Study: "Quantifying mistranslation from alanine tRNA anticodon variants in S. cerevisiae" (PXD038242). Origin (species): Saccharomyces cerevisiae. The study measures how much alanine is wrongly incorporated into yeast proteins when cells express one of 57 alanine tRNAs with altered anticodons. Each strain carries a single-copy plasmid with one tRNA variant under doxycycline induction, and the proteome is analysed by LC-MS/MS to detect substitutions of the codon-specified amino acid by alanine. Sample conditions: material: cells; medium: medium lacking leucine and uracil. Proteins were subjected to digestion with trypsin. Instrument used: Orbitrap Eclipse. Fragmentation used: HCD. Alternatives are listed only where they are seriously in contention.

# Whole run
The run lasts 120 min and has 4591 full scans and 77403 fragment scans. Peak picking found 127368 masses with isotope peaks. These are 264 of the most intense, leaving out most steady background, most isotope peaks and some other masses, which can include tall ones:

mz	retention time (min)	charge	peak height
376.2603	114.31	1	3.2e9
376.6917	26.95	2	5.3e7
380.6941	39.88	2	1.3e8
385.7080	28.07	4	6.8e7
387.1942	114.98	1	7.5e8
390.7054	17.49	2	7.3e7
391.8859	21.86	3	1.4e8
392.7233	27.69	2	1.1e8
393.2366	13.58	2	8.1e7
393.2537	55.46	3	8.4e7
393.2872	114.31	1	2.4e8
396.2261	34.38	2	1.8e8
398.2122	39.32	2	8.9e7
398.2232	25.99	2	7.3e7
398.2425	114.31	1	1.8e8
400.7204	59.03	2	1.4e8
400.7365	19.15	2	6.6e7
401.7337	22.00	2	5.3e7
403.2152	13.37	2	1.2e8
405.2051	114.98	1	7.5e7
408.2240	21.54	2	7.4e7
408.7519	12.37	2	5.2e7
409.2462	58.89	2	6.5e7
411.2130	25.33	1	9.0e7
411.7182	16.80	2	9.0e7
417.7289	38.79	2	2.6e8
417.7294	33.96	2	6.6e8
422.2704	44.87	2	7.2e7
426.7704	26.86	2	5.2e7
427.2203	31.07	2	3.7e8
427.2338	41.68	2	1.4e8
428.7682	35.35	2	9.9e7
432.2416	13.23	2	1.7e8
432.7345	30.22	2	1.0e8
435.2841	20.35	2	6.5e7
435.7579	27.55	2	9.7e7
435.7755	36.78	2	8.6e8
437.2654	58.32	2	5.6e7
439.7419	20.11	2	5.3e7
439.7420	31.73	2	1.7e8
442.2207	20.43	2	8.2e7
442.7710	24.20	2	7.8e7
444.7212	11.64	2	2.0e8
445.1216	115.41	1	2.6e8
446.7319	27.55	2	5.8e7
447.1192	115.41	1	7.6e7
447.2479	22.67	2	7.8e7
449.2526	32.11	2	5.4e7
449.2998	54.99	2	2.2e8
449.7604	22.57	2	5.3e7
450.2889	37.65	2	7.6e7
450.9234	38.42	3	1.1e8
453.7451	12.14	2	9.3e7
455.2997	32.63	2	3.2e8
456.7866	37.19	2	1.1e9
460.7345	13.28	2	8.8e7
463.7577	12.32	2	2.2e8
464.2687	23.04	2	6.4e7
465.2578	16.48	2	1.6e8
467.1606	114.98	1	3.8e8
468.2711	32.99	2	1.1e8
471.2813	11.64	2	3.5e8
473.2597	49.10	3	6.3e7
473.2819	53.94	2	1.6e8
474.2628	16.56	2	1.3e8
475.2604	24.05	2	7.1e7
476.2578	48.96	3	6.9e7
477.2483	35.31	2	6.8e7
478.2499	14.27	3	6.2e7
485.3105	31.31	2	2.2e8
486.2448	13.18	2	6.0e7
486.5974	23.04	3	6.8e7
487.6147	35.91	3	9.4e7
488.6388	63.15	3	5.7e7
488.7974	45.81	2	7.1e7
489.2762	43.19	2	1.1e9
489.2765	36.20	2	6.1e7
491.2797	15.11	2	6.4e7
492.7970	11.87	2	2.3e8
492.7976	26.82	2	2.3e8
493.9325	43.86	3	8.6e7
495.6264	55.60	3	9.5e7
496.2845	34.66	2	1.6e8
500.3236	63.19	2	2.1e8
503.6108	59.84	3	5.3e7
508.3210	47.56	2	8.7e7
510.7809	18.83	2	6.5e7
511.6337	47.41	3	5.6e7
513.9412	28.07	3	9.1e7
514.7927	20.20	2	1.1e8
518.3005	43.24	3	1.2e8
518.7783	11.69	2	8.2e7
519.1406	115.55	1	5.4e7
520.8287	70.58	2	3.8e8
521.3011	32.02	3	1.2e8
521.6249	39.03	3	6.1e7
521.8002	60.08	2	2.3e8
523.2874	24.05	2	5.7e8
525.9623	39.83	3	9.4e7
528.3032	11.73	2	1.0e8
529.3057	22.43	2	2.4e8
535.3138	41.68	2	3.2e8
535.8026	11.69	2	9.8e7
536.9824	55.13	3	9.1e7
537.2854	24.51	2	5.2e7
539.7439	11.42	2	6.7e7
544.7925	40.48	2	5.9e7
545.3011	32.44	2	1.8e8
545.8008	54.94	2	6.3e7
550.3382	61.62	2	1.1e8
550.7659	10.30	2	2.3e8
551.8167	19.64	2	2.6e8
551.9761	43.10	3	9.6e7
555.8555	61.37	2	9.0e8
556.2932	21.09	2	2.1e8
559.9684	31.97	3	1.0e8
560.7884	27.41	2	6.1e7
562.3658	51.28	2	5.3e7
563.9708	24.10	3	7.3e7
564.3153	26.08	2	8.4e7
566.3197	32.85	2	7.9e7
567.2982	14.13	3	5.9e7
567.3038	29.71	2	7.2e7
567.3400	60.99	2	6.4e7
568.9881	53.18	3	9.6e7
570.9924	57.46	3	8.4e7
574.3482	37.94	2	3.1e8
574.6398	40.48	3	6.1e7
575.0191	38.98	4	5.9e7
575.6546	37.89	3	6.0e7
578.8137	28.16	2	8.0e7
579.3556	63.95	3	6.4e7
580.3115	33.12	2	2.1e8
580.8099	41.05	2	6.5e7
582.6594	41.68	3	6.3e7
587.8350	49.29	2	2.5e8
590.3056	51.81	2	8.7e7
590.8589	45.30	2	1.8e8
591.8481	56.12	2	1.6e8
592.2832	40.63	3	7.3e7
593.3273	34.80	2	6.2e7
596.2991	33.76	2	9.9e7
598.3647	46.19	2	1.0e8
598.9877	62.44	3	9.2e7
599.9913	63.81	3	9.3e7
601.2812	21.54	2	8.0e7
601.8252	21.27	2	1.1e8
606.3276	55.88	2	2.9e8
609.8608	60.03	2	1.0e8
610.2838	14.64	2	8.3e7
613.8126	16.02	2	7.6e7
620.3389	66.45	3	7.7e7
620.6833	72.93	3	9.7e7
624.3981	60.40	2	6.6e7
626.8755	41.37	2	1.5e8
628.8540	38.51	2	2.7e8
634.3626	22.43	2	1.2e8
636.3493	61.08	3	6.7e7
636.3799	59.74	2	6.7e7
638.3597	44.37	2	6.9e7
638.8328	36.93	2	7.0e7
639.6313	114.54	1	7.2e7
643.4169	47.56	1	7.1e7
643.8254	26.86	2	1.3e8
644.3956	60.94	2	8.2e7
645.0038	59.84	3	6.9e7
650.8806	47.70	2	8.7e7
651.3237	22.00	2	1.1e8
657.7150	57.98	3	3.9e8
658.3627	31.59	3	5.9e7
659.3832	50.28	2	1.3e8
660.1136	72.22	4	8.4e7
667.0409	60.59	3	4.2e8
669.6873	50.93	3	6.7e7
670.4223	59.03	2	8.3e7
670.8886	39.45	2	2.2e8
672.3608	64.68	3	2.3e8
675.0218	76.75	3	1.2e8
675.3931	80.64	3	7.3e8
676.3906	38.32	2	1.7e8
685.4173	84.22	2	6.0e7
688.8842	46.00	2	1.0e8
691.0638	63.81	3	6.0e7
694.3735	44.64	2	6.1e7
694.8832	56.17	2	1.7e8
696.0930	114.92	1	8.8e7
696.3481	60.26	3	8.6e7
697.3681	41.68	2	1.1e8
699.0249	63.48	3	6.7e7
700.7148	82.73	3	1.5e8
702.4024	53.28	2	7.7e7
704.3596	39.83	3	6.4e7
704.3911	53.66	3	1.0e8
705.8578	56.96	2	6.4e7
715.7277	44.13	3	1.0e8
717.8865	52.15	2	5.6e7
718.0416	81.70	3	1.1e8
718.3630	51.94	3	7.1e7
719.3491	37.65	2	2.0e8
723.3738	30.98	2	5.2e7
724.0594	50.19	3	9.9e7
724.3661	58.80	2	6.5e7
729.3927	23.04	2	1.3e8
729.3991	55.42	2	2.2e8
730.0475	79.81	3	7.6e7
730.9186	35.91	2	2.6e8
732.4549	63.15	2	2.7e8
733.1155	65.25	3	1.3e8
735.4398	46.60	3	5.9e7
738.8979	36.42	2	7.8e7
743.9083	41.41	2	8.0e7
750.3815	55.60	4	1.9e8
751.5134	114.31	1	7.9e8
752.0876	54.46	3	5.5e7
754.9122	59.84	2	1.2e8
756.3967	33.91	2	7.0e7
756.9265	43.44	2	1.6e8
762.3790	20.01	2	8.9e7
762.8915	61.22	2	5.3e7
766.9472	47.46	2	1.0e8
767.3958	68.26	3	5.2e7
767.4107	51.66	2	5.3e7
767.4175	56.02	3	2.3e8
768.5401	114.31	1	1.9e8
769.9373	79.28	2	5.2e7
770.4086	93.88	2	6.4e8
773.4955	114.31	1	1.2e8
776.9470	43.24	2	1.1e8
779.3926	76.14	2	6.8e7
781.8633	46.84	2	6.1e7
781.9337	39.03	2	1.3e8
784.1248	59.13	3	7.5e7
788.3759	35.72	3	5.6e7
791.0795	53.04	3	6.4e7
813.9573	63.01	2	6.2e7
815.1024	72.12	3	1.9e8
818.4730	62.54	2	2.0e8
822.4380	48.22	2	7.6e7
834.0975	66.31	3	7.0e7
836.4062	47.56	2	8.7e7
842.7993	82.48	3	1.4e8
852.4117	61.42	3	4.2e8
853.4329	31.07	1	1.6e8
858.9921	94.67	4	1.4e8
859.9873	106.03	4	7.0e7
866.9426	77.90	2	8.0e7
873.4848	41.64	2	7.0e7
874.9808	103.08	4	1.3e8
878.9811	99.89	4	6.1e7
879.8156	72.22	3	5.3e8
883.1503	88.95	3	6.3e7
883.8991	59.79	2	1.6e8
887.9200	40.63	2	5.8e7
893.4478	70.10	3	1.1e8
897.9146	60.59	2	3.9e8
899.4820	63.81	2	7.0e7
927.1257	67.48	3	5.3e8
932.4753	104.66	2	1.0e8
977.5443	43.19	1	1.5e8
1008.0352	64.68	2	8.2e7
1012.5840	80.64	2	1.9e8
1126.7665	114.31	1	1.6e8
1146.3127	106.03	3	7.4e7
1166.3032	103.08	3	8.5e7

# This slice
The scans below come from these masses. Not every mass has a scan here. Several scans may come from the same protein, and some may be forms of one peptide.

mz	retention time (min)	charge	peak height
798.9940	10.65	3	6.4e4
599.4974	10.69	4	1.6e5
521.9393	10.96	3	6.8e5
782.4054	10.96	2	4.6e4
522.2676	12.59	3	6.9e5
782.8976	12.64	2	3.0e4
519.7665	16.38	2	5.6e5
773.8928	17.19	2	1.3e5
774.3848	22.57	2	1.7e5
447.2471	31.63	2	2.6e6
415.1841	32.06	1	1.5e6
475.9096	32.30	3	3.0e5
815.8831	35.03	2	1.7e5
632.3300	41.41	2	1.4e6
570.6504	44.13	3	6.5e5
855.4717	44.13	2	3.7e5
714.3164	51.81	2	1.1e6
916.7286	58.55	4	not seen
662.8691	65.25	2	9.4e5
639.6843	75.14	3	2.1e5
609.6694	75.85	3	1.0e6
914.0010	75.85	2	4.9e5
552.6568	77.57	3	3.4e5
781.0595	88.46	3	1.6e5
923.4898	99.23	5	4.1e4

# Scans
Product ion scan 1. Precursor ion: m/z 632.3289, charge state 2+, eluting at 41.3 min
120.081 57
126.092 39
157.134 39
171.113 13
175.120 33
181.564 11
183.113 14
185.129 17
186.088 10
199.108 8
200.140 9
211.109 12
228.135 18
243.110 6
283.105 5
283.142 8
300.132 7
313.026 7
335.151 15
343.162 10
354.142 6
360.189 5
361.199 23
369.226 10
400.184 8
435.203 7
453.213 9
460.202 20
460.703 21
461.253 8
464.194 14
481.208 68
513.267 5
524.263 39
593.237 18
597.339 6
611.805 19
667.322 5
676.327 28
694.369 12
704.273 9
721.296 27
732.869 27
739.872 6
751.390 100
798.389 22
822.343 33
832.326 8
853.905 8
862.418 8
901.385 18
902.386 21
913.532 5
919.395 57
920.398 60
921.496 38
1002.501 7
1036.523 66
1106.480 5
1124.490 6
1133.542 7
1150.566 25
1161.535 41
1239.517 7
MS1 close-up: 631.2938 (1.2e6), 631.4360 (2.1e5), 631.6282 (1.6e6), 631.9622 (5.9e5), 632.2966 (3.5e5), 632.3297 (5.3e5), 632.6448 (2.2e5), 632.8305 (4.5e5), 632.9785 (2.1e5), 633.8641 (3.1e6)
Proposed peptide: LNDK(ac)GK(ac)YWR
How sure: good
Source protein: Epsin-2 (ENT2, Q05785) (or a close relative)
Assignments:
imm K(ac)-NH3	126.09
y1	175.12
a2	200.14
b2-NH3	211.11
b2	228.14
b3	343.16
y2	361.20
int(NDK(ac))	400.18
y6++	461.25
b4	513.27
y3	524.26
y4	694.37
y5	751.39
y6	921.50
y7	1036.52
y8-NH3	1133.54
y8	1150.57

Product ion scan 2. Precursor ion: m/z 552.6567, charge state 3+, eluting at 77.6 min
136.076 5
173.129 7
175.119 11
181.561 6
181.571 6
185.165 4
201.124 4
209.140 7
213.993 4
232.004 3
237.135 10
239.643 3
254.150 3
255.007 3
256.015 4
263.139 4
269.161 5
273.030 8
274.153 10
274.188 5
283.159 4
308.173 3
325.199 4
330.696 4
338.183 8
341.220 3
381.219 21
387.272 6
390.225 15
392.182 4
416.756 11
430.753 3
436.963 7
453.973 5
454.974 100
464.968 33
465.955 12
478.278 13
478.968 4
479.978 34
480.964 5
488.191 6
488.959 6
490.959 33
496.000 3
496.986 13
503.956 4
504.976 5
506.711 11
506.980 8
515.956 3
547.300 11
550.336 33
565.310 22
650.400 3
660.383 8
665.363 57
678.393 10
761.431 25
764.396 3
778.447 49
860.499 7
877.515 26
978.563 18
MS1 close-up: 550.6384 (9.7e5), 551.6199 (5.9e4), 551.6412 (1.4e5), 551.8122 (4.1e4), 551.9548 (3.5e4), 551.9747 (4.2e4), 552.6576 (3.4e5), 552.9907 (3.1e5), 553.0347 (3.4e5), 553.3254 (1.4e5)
Proposed peptide: HVAK(ac)SLTVLDYLVR
How sure: firm
Source protein: Epsin-2 (ENT2, Q05785)
Assignments:
imm Y	136.08
int(SL-CO)	173.13
y1	175.12
int(SL)	201.12
a2	209.14
b2	237.14
b4++	239.64
b5-H2O++	274.15
y2	274.19
b5++	283.16
b3	308.17
b6-H2O++	330.70
int(VAK(ac))	341.22
b7-H2O++	381.22
y3	387.27
b7++	390.23
int(LDY)	392.18
b8-H2O++	430.75
b4	478.28
b5-H2O	547.30
y4	550.34
b5	565.31
a6	650.40
b6-H2O	660.38
y5	665.36
b6	678.39
b7-H2O	761.43
y6	778.45
b8-H2O	860.50
y7	877.52
y8	978.56

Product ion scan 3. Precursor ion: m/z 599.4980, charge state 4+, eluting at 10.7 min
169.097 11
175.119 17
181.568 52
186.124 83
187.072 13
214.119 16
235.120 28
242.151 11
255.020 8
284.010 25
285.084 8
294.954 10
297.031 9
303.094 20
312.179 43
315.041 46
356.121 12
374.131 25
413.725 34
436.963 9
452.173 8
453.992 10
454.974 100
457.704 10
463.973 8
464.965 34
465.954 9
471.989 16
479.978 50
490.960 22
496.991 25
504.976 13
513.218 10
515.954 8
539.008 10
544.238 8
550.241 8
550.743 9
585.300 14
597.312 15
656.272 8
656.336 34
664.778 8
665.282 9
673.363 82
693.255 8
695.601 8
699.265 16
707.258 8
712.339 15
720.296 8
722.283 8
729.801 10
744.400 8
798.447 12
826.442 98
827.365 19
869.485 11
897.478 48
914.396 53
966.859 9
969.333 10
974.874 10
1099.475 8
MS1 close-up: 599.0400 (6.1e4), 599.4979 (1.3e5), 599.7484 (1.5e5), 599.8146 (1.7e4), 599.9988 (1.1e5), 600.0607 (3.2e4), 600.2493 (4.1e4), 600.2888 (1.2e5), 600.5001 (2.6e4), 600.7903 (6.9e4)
Proposed peptide: NVPHGC(cam)EGSEDNGQSDDK(ac)DHR
How sure: firm
Source protein: Zinc-regulated transporter 3 (ZRT3, P34240)
Assignments:
y1	175.12
a2	186.12
b2	214.12
y2	312.18
int(PHGC(cam))	452.17
y7++	457.70
y8-NH3++	513.22
y9++	550.24
y9++ M+1	550.74
y4	597.31
y11-NH3++	656.27
y11++	664.78
b6	665.28
y18+++	695.60
y5	712.34
y12-H2O++	720.30
y6	827.37
y7	914.40
y9	1099.48

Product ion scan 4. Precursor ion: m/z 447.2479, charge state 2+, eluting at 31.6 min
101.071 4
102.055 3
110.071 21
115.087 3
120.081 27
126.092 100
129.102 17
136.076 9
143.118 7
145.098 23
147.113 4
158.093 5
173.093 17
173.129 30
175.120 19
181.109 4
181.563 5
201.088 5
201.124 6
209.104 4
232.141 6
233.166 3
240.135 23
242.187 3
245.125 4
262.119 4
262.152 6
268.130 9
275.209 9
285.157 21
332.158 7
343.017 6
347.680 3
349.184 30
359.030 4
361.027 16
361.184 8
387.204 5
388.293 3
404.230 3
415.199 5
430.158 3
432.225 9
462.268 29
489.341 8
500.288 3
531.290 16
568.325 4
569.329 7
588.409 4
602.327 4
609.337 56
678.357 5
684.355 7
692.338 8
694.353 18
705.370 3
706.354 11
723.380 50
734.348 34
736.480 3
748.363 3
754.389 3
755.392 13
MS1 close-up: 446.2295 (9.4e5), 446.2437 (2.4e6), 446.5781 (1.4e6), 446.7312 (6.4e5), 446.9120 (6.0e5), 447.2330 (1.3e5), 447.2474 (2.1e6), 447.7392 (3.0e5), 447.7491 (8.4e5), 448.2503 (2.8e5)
Proposed peptide: K(ac)NFLSSR
How sure: good
Source protein: Zinc-regulated transporter 3 (ZRT3, P34240)
Assignments:
imm F	120.08
imm K(ac)-NH3	126.09
a1	143.12
y1-NH3	158.09
y1	175.12
y2-NH3	245.13
y2	262.15
b2-NH3	268.13
b2	285.16
y3-NH3	332.16
y3	349.18
a3	404.23
b3-NH3	415.20
b3	432.23
y4	462.27
y5	609.34
y6-H2O	705.37
y6-NH3	706.35
y6	723.38

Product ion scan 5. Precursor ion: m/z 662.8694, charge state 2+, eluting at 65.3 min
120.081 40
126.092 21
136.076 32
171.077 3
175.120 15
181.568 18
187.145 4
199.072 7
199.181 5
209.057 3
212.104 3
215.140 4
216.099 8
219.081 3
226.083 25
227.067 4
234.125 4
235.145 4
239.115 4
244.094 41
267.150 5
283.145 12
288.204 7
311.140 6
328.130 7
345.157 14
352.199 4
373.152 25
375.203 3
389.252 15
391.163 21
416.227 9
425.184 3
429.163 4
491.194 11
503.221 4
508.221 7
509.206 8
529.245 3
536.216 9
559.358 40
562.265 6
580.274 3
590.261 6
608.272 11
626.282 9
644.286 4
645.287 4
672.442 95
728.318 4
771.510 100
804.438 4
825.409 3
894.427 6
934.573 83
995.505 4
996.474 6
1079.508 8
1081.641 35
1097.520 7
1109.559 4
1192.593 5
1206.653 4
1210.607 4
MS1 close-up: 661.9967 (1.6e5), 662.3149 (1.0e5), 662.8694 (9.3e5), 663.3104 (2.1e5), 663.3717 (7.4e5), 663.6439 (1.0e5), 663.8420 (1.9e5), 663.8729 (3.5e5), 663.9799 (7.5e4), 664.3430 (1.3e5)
Proposed peptide: ENFYVIK(ac)TLR
How sure: firm
Source protein: Epsin-2 (ENT2, Q05785)
Assignments:
imm F	120.08
imm K(ac)-NH3	126.09
imm Y	136.08
y1	175.12
int(TL-CO)	187.15
int(TL)	215.14
a2	216.10
b2-H2O	226.08
b2-NH3	227.07
b2	244.09
int(FY-CO)	283.15
y2	288.20
int(FY)	311.14
b3-H2O	373.15
y3	389.25
b3	391.16
int(NFY)	425.18
b4-H2O	536.22
y4	559.36
y5	672.44
y6	771.51
y7	934.57
y8	1081.64

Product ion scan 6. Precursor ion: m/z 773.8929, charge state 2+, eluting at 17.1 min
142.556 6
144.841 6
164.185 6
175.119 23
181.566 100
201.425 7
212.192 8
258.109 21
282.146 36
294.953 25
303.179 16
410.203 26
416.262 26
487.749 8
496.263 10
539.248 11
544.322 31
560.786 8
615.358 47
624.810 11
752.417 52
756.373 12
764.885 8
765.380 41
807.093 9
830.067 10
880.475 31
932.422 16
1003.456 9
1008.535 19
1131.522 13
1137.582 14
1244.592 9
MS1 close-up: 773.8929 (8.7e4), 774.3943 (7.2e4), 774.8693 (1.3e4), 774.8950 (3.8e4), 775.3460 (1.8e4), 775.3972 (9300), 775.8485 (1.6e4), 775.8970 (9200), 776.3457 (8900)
Proposed peptide: (pyro)-QK(ac)QEQQHAQLQR
How sure: firm
Source protein: Epsin-2 (ENT2, Q05785)
Assignments:
y1	175.12
int(QE)	258.11
b2	282.15
y2	303.18
b3	410.20
y3	416.26
y8-NH3++	496.26
b4	539.25
y4	544.32
y9-NH3++	560.79
y5	615.36
y10-NH3++	624.81
y6	752.42
prec-H2O++	764.89
prec-NH3++	765.38
y7	880.48
b7	932.42
b8	1003.46
y8	1008.54
b9	1131.52
y9	1137.58
b10	1244.59

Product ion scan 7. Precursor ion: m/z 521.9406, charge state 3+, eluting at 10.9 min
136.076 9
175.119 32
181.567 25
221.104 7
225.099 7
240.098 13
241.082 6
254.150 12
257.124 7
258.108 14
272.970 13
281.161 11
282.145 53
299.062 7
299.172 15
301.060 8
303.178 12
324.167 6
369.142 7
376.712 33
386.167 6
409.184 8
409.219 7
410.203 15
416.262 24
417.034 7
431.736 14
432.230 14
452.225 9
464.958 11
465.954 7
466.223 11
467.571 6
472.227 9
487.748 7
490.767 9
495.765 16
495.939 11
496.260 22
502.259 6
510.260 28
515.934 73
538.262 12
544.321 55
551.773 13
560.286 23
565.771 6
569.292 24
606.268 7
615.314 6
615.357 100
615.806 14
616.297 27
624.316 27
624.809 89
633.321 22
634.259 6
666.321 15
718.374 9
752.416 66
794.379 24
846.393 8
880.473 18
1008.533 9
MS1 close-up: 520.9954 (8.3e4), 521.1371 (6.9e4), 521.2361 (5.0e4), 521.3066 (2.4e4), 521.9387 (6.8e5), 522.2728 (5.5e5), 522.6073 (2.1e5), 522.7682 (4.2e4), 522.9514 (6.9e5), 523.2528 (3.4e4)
Against scan 6, this peptide measures about 17.03 Da heavier. Shared peaks include that scan's y1, y2, y3, y4, y5, y6, y7 and y8. Moved by the same mass: that scan's b2 to 299.17.
Proposed peptide: QK(ac)QEQQHAQLQR
How sure: firm
Source protein: Epsin-2 (ENT2, Q05785)
Assignments:
y1	175.12
int(QE-H2O)	240.10
int(QQ)	257.12
int(QE)	258.11
b2-H2O	281.16
b2-NH3	282.15
b2	299.17
y2	303.18
y6++	376.71
int(QEQ)	386.17
b3-H2O	409.22
b3-NH3	410.20
y3	416.26
y7-NH3++	432.23
b7-H2O++	466.22
y8-NH3++	496.26
prec-H2O+++	515.93
b4-H2O	538.26
y4	544.32
y9-H2O++	560.29
b9-H2O++	565.77
y9++	569.29
y5	615.36
y10-H2O++	624.32
y10-NH3++	624.81
y10++	633.32
b5-H2O	666.32
y11++	718.37
y6	752.42
b6-H2O	794.38
y7	880.47
y8	1008.53

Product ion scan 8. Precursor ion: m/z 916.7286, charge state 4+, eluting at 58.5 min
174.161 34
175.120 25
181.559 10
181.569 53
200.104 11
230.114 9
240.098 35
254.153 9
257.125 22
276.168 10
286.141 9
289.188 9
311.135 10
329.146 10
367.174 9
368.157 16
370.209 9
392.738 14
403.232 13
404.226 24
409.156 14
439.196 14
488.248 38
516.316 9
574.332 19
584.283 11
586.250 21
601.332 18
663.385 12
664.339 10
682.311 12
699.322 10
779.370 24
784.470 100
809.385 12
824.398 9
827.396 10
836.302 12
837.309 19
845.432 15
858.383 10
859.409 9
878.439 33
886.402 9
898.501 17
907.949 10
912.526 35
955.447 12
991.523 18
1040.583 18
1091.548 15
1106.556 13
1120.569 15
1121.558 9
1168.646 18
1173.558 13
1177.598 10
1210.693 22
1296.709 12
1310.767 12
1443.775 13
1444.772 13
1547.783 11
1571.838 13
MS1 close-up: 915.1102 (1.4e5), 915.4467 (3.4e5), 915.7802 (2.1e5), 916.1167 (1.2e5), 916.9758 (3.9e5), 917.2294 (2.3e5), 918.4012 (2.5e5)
Proposed peptide: QEEAQLQQQQAQLLQQQAQFQQQQPLK(ac)QTR isolated at M+1
How sure: good
Source protein: Epsin-2 (ENT2, Q05785)
Assignments:
y1	175.12
a2	230.11
b2-H2O	240.10
y2	276.17
int(EAQ-H2O)	311.14
int(EAQ)	329.15
int(QLQ)	370.21
y6++	392.74
y3	404.23
y4	574.33
b5	586.25
b6-NH3	682.31
b6	699.32
y6	784.47
b7-H2O	809.39
b7	827.40
y7	912.53
b8	955.45
y8	1040.58
y9	1168.65
y10	1296.71
y11	1443.78
y11 M+1	1444.77
y12	1571.84

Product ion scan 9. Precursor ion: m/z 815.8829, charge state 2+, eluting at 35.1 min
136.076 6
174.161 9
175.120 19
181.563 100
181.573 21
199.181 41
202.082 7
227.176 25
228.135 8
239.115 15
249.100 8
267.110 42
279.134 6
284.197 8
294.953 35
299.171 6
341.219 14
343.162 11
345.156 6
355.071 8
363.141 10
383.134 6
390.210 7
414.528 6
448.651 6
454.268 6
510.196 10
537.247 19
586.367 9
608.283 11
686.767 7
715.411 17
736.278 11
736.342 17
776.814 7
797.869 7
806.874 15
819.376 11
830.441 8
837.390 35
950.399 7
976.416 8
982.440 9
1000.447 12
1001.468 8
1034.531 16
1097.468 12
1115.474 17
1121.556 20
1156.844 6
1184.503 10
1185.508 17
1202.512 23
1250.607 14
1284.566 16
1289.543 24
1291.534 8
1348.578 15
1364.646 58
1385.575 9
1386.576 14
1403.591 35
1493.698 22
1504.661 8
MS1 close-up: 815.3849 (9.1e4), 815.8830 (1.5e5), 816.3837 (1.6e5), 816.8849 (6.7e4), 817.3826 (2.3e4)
Proposed peptide: HENESGFDEGQIIR
How sure: firm
Source protein: Epsin-2 (ENT2, Q05785)
Assignments:
y1	175.12
a2	239.12
b2-H2O	249.10
b2	267.11
int(GQI)	299.17
b3-H2O	363.14
b4	510.20
y5	586.37
y6	715.41
prec-H2O++	806.87
y7	830.44
y9	1034.53
y10	1121.56
y11	1250.61
y12	1364.65
y13	1493.70

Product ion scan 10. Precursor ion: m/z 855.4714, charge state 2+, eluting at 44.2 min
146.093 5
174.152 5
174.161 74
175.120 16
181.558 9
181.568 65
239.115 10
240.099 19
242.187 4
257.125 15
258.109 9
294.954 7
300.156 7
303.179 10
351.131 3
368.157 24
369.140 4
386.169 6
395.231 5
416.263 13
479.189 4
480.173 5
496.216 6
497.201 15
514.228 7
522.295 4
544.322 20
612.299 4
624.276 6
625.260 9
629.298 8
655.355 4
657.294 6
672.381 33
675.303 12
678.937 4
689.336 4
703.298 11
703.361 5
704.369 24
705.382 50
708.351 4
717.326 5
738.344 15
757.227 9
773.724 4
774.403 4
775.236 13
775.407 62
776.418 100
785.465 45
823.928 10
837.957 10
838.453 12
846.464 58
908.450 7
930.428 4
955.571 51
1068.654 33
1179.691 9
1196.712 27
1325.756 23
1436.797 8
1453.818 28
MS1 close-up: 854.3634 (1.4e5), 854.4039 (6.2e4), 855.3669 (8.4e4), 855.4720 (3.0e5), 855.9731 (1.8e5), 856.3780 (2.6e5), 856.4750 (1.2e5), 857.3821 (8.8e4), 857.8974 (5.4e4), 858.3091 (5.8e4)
Proposed peptide: QQQEQLK(ac)LQQLQR
How sure: firm
Source protein: Epsin-2 (ENT2, Q05785)
Assignments:
y1	175.12
b2-H2O	239.12
b2-NH3	240.10
b2	257.13
int(QE)	258.11
y2	303.18
b3-NH3	368.16
int(QQE)	386.17
y3	416.26
b4-H2O	496.22
b4-NH3	497.20
b4	514.23
y4	544.32
b5-H2O	624.28
b5-NH3	625.26
y5-NH3	655.36
y5	672.38
b6-NH3	738.34
y6	785.47
prec-H2O++	846.46
b7-NH3	908.45
y7	955.57
y8	1068.65
y9-NH3	1179.69
y9	1196.71
y10	1325.76
y11-NH3	1436.80
y11	1453.82

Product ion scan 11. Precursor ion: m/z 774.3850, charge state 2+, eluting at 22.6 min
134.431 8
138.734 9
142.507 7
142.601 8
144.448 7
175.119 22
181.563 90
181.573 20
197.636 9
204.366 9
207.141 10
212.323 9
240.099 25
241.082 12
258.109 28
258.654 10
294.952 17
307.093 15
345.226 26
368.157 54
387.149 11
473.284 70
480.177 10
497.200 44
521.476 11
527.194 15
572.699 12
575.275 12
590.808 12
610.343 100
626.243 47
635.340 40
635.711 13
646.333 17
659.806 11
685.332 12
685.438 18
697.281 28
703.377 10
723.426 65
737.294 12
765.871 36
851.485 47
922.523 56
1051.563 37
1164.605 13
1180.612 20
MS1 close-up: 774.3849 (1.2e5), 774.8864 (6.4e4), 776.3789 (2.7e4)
Proposed peptide: (pyro)-QQQEEAQLHQK(ac)R
How sure: firm
Source protein: Epsin-2 (ENT2, Q05785)
Assignments:
y1	175.12
b2	240.10
int(QE)	258.11
y2	345.23
b3	368.16
int(QEE)	387.15
y3	473.28
b4-NH3	480.18
b4	497.20
y9++	590.81
y4	610.34
b5	626.24
b6	697.28
y5	723.43
prec-NH3++	765.87
y6	851.49
y7	922.52
y8	1051.56
y9	1180.61

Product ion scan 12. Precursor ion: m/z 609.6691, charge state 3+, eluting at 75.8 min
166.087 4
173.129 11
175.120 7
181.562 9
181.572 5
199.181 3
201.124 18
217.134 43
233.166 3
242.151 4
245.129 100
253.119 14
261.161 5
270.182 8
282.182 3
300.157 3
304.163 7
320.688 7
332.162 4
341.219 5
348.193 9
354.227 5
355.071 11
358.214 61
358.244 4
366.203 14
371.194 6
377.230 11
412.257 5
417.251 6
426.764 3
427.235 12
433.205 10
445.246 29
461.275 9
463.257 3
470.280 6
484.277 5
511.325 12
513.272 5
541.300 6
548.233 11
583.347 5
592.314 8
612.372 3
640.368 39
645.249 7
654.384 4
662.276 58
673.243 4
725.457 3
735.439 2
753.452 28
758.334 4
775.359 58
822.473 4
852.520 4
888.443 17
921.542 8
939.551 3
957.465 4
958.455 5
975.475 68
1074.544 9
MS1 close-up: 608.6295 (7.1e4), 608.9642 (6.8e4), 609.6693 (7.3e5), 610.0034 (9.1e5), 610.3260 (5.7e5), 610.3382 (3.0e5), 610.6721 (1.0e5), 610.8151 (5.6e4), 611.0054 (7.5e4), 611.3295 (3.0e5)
Proposed peptide: VK(ac)AK(ac)ELVSLLNDEER
How sure: fair
Also possible: (ac)-VKAK(ac)ELVSLLNDEER - speculative
Source protein: Epsin-2 (ENT2, Q05785)
Assignments for the leading candidate:
int(SL-CO)	173.13
y1	175.12
int(SL)	201.12
int(K(ac)A)	242.15
b2	270.18
int(K(ac)E)	300.16
y2	304.16
b5++	320.69
b3	341.22
int(AK(ac)E)	371.19
b6++	377.23
int(K(ac)AK(ac))	412.26
b7++	426.76
y3	433.21
b8-H2O++	461.28
b8++	470.28
int(AK(ac)EL)	484.28
b4	511.33
int(K(ac)AK(ac)E)	541.30
y4	548.23
a5	612.37
b5	640.37
y5-NH3	645.25
y5	662.28
a6	725.46
b6-H2O	735.44
b6	753.45
y6-NH3	758.33
y6	775.36
b7	852.52
y7	888.44
b8-H2O	921.54
b8	939.55
y8-H2O	957.47
y8-NH3	958.46
y8	975.48
y9	1074.54

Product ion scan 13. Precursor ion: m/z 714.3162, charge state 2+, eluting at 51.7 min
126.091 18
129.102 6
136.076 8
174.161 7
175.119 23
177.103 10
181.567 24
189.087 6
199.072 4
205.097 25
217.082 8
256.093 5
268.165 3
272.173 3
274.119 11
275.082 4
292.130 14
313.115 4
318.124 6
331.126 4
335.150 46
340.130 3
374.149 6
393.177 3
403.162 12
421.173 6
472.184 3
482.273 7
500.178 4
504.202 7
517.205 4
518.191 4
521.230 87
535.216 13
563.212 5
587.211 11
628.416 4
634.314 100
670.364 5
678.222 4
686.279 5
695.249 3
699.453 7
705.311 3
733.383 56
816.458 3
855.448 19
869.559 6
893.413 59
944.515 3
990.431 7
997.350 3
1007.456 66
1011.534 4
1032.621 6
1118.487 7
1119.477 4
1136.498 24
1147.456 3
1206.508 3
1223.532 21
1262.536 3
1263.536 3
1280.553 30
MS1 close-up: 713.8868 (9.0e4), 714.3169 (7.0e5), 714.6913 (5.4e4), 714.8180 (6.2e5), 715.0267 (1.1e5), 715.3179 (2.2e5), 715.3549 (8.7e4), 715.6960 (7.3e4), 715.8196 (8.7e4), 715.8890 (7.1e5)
Proposed peptide: FGSENC(cam)VLWC(cam)R
How sure: firm
Source protein: Epsin-2 (ENT2, Q05785) (or a close relative)
Assignments:
y1	175.12
a2	177.10
int(SE-CO)	189.09
int(SE-H2O)	199.07
b2	205.10
int(SE)	217.08
b3-H2O	274.12
int(NC(cam))	275.08
b3	292.13
int(SEN-H2O)	313.12
y2-NH3	318.12
int(SEN)	331.13
y2	335.15
int(NC(cam)V)	374.15
a4	393.18
b4-H2O	403.16
b4	421.17
y3-NH3	504.20
b5-H2O	517.21
b5-NH3	518.19
y3	521.23
b5	535.22
y4	634.31
b6-NH3	678.22
b6	695.25
prec-H2O++	705.31
y5	733.38
y6	893.41
y7-NH3	990.43
y7	1007.46
y8-H2O	1118.49
y8-NH3	1119.48
y8	1136.50
y9-NH3	1206.51
y9	1223.53
y10-H2O	1262.54
y10-NH3	1263.54
y10	1280.55

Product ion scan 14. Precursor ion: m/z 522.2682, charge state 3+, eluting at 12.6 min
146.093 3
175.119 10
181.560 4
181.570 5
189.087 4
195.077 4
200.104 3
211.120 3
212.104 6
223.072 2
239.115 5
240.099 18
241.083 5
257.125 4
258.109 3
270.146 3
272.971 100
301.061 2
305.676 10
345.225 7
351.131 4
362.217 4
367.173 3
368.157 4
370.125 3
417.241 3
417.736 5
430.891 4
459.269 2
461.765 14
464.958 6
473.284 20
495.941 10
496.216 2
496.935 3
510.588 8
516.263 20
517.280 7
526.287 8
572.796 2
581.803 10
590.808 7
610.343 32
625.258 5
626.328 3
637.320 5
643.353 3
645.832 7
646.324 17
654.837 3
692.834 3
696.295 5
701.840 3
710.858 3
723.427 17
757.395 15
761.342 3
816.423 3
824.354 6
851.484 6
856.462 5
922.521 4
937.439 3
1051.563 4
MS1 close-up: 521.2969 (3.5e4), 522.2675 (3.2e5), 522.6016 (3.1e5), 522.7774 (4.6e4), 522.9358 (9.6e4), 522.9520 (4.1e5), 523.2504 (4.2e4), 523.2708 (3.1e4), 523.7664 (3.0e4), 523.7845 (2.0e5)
Relative to scan 11, the neutral mass is about 17.03 Da heavier. The peaks in common include that scan's y2, y3, y4, y5, y6, y7, y8 and y9++. Shifted by that mass: that scan's b2 to 257.13.
Proposed peptide: QQQEEAQLHQK(ac)R
How sure: firm
Source protein: Epsin-2 (ENT2, Q05785)
Assignments:
y1	175.12
int(AQ)	200.10
b2-H2O	239.12
b2-NH3	240.10
b2	257.13
int(QE)	258.11
y4++	305.68
y2	345.23
y5++	362.22
b3-H2O	367.17
b3-NH3	368.16
y6-NH3++	417.74
y7++	461.77
y3	473.28
b4-H2O	496.22
prec-H2O+++	516.26
y8-H2O++	517.28
y8++	526.29
y9-H2O++	581.80
y9++	590.81
y4	610.34
b5-H2O	625.26
y10-H2O++	645.83
y10-NH3++	646.32
y10++	654.84
b6-H2O	696.30
y5	723.43
b7-H2O	824.35
y6	851.48
y7	922.52
b8-H2O	937.44
y8	1051.56

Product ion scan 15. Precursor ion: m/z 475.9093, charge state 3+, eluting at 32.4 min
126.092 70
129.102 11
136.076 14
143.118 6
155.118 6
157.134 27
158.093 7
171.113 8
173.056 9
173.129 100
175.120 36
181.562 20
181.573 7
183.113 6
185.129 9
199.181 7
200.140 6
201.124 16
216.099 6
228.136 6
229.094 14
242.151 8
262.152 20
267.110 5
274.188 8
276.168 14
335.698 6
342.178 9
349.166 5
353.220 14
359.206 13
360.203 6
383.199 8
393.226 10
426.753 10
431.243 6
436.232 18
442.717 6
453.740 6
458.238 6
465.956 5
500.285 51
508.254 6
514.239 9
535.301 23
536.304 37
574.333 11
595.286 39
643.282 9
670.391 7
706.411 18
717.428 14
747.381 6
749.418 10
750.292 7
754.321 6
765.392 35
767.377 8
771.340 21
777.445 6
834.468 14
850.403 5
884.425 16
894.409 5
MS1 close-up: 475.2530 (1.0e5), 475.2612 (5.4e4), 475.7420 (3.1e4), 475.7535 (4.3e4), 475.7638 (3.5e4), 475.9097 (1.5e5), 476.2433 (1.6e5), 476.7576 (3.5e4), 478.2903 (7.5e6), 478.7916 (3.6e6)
Proposed peptide: SINNLIQEHDSR
How sure: firm
Source protein: Condensin complex subunit 2 (BRN1, P38170)
Assignments:
y1-NH3	158.09
a2	173.13
y1	175.12
b2-H2O	183.11
b2	201.12
y2	262.15
int(INN)	342.18
y7++	442.72
int(IQEH)	508.25
y4	514.24
y5	643.28
y6-NH3	754.32
y6	771.34
y7	884.43

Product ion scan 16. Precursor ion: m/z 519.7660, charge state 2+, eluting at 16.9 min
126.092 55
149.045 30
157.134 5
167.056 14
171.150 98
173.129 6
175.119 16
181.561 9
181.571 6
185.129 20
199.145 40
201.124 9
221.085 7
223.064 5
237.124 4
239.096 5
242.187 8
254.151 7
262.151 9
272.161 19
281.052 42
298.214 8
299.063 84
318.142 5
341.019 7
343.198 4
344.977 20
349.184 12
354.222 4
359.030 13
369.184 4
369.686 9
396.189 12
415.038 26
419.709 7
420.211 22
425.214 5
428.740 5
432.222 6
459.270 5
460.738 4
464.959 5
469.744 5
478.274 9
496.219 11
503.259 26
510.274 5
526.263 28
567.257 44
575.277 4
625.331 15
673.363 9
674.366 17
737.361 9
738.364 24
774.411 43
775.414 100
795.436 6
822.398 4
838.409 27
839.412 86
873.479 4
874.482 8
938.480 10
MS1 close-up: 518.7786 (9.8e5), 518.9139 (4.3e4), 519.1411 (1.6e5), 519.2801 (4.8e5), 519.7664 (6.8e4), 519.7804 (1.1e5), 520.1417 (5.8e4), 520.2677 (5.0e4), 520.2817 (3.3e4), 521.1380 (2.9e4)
Proposed peptide: ENK(ac)VTYSR
How sure: good
Source protein: Condensin complex subunit 2 (BRN1, P38170)
Assignments:
imm K(ac)-NH3	126.09
y1	175.12
y2	262.15
b3-H2O	396.19
y3	425.21
y4	526.26
y5	625.33
y6	795.44

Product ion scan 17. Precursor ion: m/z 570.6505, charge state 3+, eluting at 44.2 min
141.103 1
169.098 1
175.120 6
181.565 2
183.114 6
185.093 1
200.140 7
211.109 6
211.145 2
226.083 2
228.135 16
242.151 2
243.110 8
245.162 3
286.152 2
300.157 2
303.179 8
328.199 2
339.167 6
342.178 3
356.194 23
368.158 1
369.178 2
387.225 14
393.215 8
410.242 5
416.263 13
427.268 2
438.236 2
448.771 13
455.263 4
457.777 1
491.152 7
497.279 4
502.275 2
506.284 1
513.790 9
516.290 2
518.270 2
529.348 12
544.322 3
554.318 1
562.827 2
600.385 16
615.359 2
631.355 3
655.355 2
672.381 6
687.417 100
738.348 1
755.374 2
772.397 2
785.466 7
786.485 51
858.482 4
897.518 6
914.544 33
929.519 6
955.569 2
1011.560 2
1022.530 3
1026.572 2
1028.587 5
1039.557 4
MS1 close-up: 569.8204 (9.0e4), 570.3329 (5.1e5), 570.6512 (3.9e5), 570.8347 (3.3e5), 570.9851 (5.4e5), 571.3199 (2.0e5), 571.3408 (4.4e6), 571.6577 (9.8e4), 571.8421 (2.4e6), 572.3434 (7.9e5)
Same neutral mass as scan 10, in a different charge state and at about the same time. Recurring here: scan 10's y1, y2, y3, y4, y5, y6 and y7.
Proposed peptide: QQQEQLK(ac)LQQLQR
How sure: good
Source protein: Epsin-2 (ENT2, Q05785)
Assignments:
y1	175.12
y2-NH3	286.15
y2	303.18
b3-NH3	368.16
y3	416.26
y4	544.32
y5-NH3	655.36
y5	672.38
b6-NH3	738.35
b6	755.37
y6	785.47
y7	955.57

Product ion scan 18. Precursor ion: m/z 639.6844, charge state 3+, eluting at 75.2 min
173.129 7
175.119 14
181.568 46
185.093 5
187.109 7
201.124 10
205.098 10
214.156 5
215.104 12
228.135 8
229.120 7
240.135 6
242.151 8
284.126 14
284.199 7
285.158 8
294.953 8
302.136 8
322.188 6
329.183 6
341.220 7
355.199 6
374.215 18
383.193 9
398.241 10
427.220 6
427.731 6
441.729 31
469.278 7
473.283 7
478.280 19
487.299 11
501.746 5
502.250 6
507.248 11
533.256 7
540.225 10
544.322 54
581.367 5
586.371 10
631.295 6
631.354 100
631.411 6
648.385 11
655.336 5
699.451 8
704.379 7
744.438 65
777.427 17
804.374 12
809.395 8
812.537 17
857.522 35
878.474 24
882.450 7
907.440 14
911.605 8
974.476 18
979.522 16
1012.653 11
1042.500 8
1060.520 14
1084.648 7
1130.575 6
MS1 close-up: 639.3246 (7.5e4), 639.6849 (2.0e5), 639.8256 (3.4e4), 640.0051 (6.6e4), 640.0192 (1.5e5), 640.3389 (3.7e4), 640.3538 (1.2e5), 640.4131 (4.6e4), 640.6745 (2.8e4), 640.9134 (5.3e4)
Proposed peptide: VDSVTTETGK(ac)LLSGLAQR
How sure: firm
Source protein: Condensin complex subunit 2 (BRN1, P38170)
Assignments:
int(VT-CO)	173.13
y1	175.12
a2	187.11
int(VT)	201.12
b2	215.10
int(GK(ac))	228.14
int(GLA)	242.15
b3-H2O	284.13
int(K(ac)L)	284.20
b3	302.14
int(TGK(ac))	329.18
int(GK(ac)L)	341.22
y3	374.22
b4-H2O	383.19
y4	487.30
b5	502.25
y5	544.32
y6	631.35
y7	744.44
y8	857.52
b10-H2O	1042.50
b10	1060.52
y10	1084.65

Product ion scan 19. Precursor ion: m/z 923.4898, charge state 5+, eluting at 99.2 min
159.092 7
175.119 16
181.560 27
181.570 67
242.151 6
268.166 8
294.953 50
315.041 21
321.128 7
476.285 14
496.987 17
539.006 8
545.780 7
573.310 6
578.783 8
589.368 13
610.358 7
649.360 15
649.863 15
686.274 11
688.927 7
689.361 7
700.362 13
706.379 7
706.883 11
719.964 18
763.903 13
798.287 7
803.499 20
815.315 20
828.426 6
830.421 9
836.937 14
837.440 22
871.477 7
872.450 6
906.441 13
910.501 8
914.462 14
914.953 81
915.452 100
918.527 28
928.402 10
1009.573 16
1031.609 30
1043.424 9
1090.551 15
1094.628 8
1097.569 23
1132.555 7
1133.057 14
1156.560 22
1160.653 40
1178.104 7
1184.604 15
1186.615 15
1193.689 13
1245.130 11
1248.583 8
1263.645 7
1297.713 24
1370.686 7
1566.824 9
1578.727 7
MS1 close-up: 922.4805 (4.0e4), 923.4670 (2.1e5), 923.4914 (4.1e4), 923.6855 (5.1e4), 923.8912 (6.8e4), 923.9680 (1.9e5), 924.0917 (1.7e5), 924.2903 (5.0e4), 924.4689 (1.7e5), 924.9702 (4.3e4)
Proposed peptide: not identified

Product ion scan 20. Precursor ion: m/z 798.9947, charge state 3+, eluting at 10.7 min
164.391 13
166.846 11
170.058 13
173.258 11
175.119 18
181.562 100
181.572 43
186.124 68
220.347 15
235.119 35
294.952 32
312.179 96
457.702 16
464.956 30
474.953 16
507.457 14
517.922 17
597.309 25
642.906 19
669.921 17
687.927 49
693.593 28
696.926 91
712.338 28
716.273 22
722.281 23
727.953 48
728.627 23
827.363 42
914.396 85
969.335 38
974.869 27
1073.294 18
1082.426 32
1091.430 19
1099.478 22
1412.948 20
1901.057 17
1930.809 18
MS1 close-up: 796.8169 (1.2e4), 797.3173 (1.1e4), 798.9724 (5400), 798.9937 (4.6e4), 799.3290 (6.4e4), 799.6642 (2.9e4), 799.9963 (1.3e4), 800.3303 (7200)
The same neutral mass as scan 3, in a different charge state and at about the same time. Recurring here: that scan's y1, y2, y4, y5, y6, y7, y7++ and y9.
Proposed peptide: NVPHGC(cam)EGSEDNGQSDDK(ac)DHR
How sure: good
Source protein: Zinc-regulated transporter 3 (ZRT3, P34240)
Assignments:
y1	175.12
a2	186.12
y2	312.18
y7++	457.70
y4	597.31
y5	712.34
y19+++	727.95
y6	827.36
y7	914.40
y19-H2O++	1082.43
y19++	1091.43
y9	1099.48

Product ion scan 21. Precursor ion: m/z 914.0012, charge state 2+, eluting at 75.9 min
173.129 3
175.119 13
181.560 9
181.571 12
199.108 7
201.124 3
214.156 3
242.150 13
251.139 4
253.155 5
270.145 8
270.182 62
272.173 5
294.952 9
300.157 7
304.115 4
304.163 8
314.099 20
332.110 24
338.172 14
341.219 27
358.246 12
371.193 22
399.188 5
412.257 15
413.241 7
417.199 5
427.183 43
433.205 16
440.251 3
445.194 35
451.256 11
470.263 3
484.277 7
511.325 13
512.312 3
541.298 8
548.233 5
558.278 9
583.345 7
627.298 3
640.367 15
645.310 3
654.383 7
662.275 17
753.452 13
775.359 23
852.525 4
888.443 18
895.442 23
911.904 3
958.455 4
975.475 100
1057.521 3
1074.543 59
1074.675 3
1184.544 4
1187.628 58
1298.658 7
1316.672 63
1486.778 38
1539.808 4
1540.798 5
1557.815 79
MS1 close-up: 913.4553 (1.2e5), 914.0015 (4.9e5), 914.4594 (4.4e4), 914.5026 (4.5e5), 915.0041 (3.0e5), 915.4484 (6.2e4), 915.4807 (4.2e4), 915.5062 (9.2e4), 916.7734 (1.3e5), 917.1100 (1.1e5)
Proposed peptide: VK(ac)AK(ac)ELVSLLNDEER
How sure: good
Source protein: Epsin-2 (ENT2, Q05785)
Assignments:
int(SL-CO)	173.13
y1	175.12
int(SL)	201.12
int(K(ac)A-CO)	214.16
int(K(ac)A)	242.15
b2-NH3	253.16
b2	270.18
int(K(ac)E)	300.16
y2	304.16
b3	341.22
int(AK(ac)E)	371.19
int(K(ac)AK(ac))	412.26
int(K(ac)EL)	413.24
y3	433.21
int(AK(ac)EL)	484.28
b4	511.33
int(K(ac)ELV)	512.31
int(K(ac)AK(ac)E)	541.30
y4	548.23
b5	640.37
y5	662.28
b6	753.45
y6	775.36
b7	852.53
y7	888.44
y8-NH3	958.46
y8	975.48
y9-NH3	1057.52
y9	1074.54
y10	1187.63
y11-H2O	1298.66
y11	1316.67
y12	1486.78
y13-H2O	1539.81
y13-NH3	1540.80
y13	1557.82

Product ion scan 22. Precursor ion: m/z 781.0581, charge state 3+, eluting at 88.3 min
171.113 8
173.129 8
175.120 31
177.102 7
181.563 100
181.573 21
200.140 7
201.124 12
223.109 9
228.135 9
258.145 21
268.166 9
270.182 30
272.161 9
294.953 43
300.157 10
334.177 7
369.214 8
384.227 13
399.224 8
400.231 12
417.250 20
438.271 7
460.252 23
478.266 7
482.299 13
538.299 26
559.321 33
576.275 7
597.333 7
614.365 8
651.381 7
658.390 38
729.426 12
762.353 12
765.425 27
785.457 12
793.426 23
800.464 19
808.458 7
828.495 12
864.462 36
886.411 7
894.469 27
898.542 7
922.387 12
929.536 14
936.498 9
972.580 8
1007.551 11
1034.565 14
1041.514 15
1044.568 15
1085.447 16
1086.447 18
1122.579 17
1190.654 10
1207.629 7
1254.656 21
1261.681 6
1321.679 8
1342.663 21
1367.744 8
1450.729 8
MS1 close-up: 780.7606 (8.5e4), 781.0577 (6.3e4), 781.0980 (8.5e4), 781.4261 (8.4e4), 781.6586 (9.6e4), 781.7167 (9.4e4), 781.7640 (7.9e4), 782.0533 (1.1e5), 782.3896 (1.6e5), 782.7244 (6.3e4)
Proposed peptide: GLVC(cam)VENNIGYDLENLSLYR
How sure: firm
Source protein: Zinc-regulated transporter 3 (ZRT3, P34240)
Assignments:
b2	171.11
y1	175.12
b3	270.18
int(IGY)	334.18
y4	538.30
y5	651.38
y6	765.43
b8	886.41
y7	894.47
y8	1007.55
y9	1122.58
y11	1342.66

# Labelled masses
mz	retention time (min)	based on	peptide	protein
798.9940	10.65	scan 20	NVPHGC(cam)EGSEDNGQSDDK(ac)DHR	ZRT3
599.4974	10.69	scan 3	NVPHGC(cam)EGSEDNGQSDDK(ac)DHR	ZRT3
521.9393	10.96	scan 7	QK(ac)QEQQHAQLQR	ENT2
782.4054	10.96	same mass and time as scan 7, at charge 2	QK(ac)QEQQHAQLQR	ENT2
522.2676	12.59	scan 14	QQQEEAQLHQK(ac)R	ENT2
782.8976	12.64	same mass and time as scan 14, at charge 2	QQQEEAQLHQK(ac)R	ENT2
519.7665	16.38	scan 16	ENK(ac)VTYSR	BRN1
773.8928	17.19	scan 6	(pyro)-QK(ac)QEQQHAQLQR	ENT2
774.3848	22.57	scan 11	(pyro)-QQQEEAQLHQK(ac)R	ENT2
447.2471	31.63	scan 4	K(ac)NFLSSR	ZRT3
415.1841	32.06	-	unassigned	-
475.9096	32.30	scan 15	SINNLIQEHDSR	BRN1
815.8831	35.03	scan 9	HENESGFDEGQIIR	ENT2
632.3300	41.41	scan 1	LNDK(ac)GK(ac)YWR	ENT2 (or a close relative)
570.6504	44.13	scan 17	QQQEQLK(ac)LQQLQR	ENT2
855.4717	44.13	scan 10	QQQEQLK(ac)LQQLQR	ENT2
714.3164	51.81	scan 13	FGSENC(cam)VLWC(cam)R	ENT2 (or a close relative)
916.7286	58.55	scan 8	QEEAQLQQQQAQLLQQQAQFQQQQPLK(ac)QTR isolated at M+1	ENT2
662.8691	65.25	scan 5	ENFYVIK(ac)TLR	ENT2
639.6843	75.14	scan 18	VDSVTTETGK(ac)LLSGLAQR	BRN1
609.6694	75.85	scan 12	VK(ac)AK(ac)ELVSLLNDEER (site uncertain)	ENT2
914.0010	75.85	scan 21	VK(ac)AK(ac)ELVSLLNDEER	ENT2
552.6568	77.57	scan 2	HVAK(ac)SLTVLDYLVR	ENT2
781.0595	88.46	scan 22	GLVC(cam)VENNIGYDLENLSLYR	ZRT3
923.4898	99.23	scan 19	unassigned	-

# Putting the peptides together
- Scans 1, 2, 5, 6, 7, 8, 9, 10, 11, 12, 13, 14, 17 and 21: 10 peptides of Epsin-2 (ENT2, Q05785). These scans cover residues 63-106, 110-138, 357-368 and 375-429 of its 613 residues. 2 of the peptides could also come from a close relative.
- Scans 3, 4, 20 and 22: 3 peptides of Zinc-regulated transporter 3 (ZRT3, P34240). These scans cover residues 225-272 of its 503 residues.
- Scans 15, 16 and 18: 3 peptides of Condensin complex subunit 2 (BRN1, P38170). These scans cover residues 90-107, 633-640 and 657-668 of its 754 residues.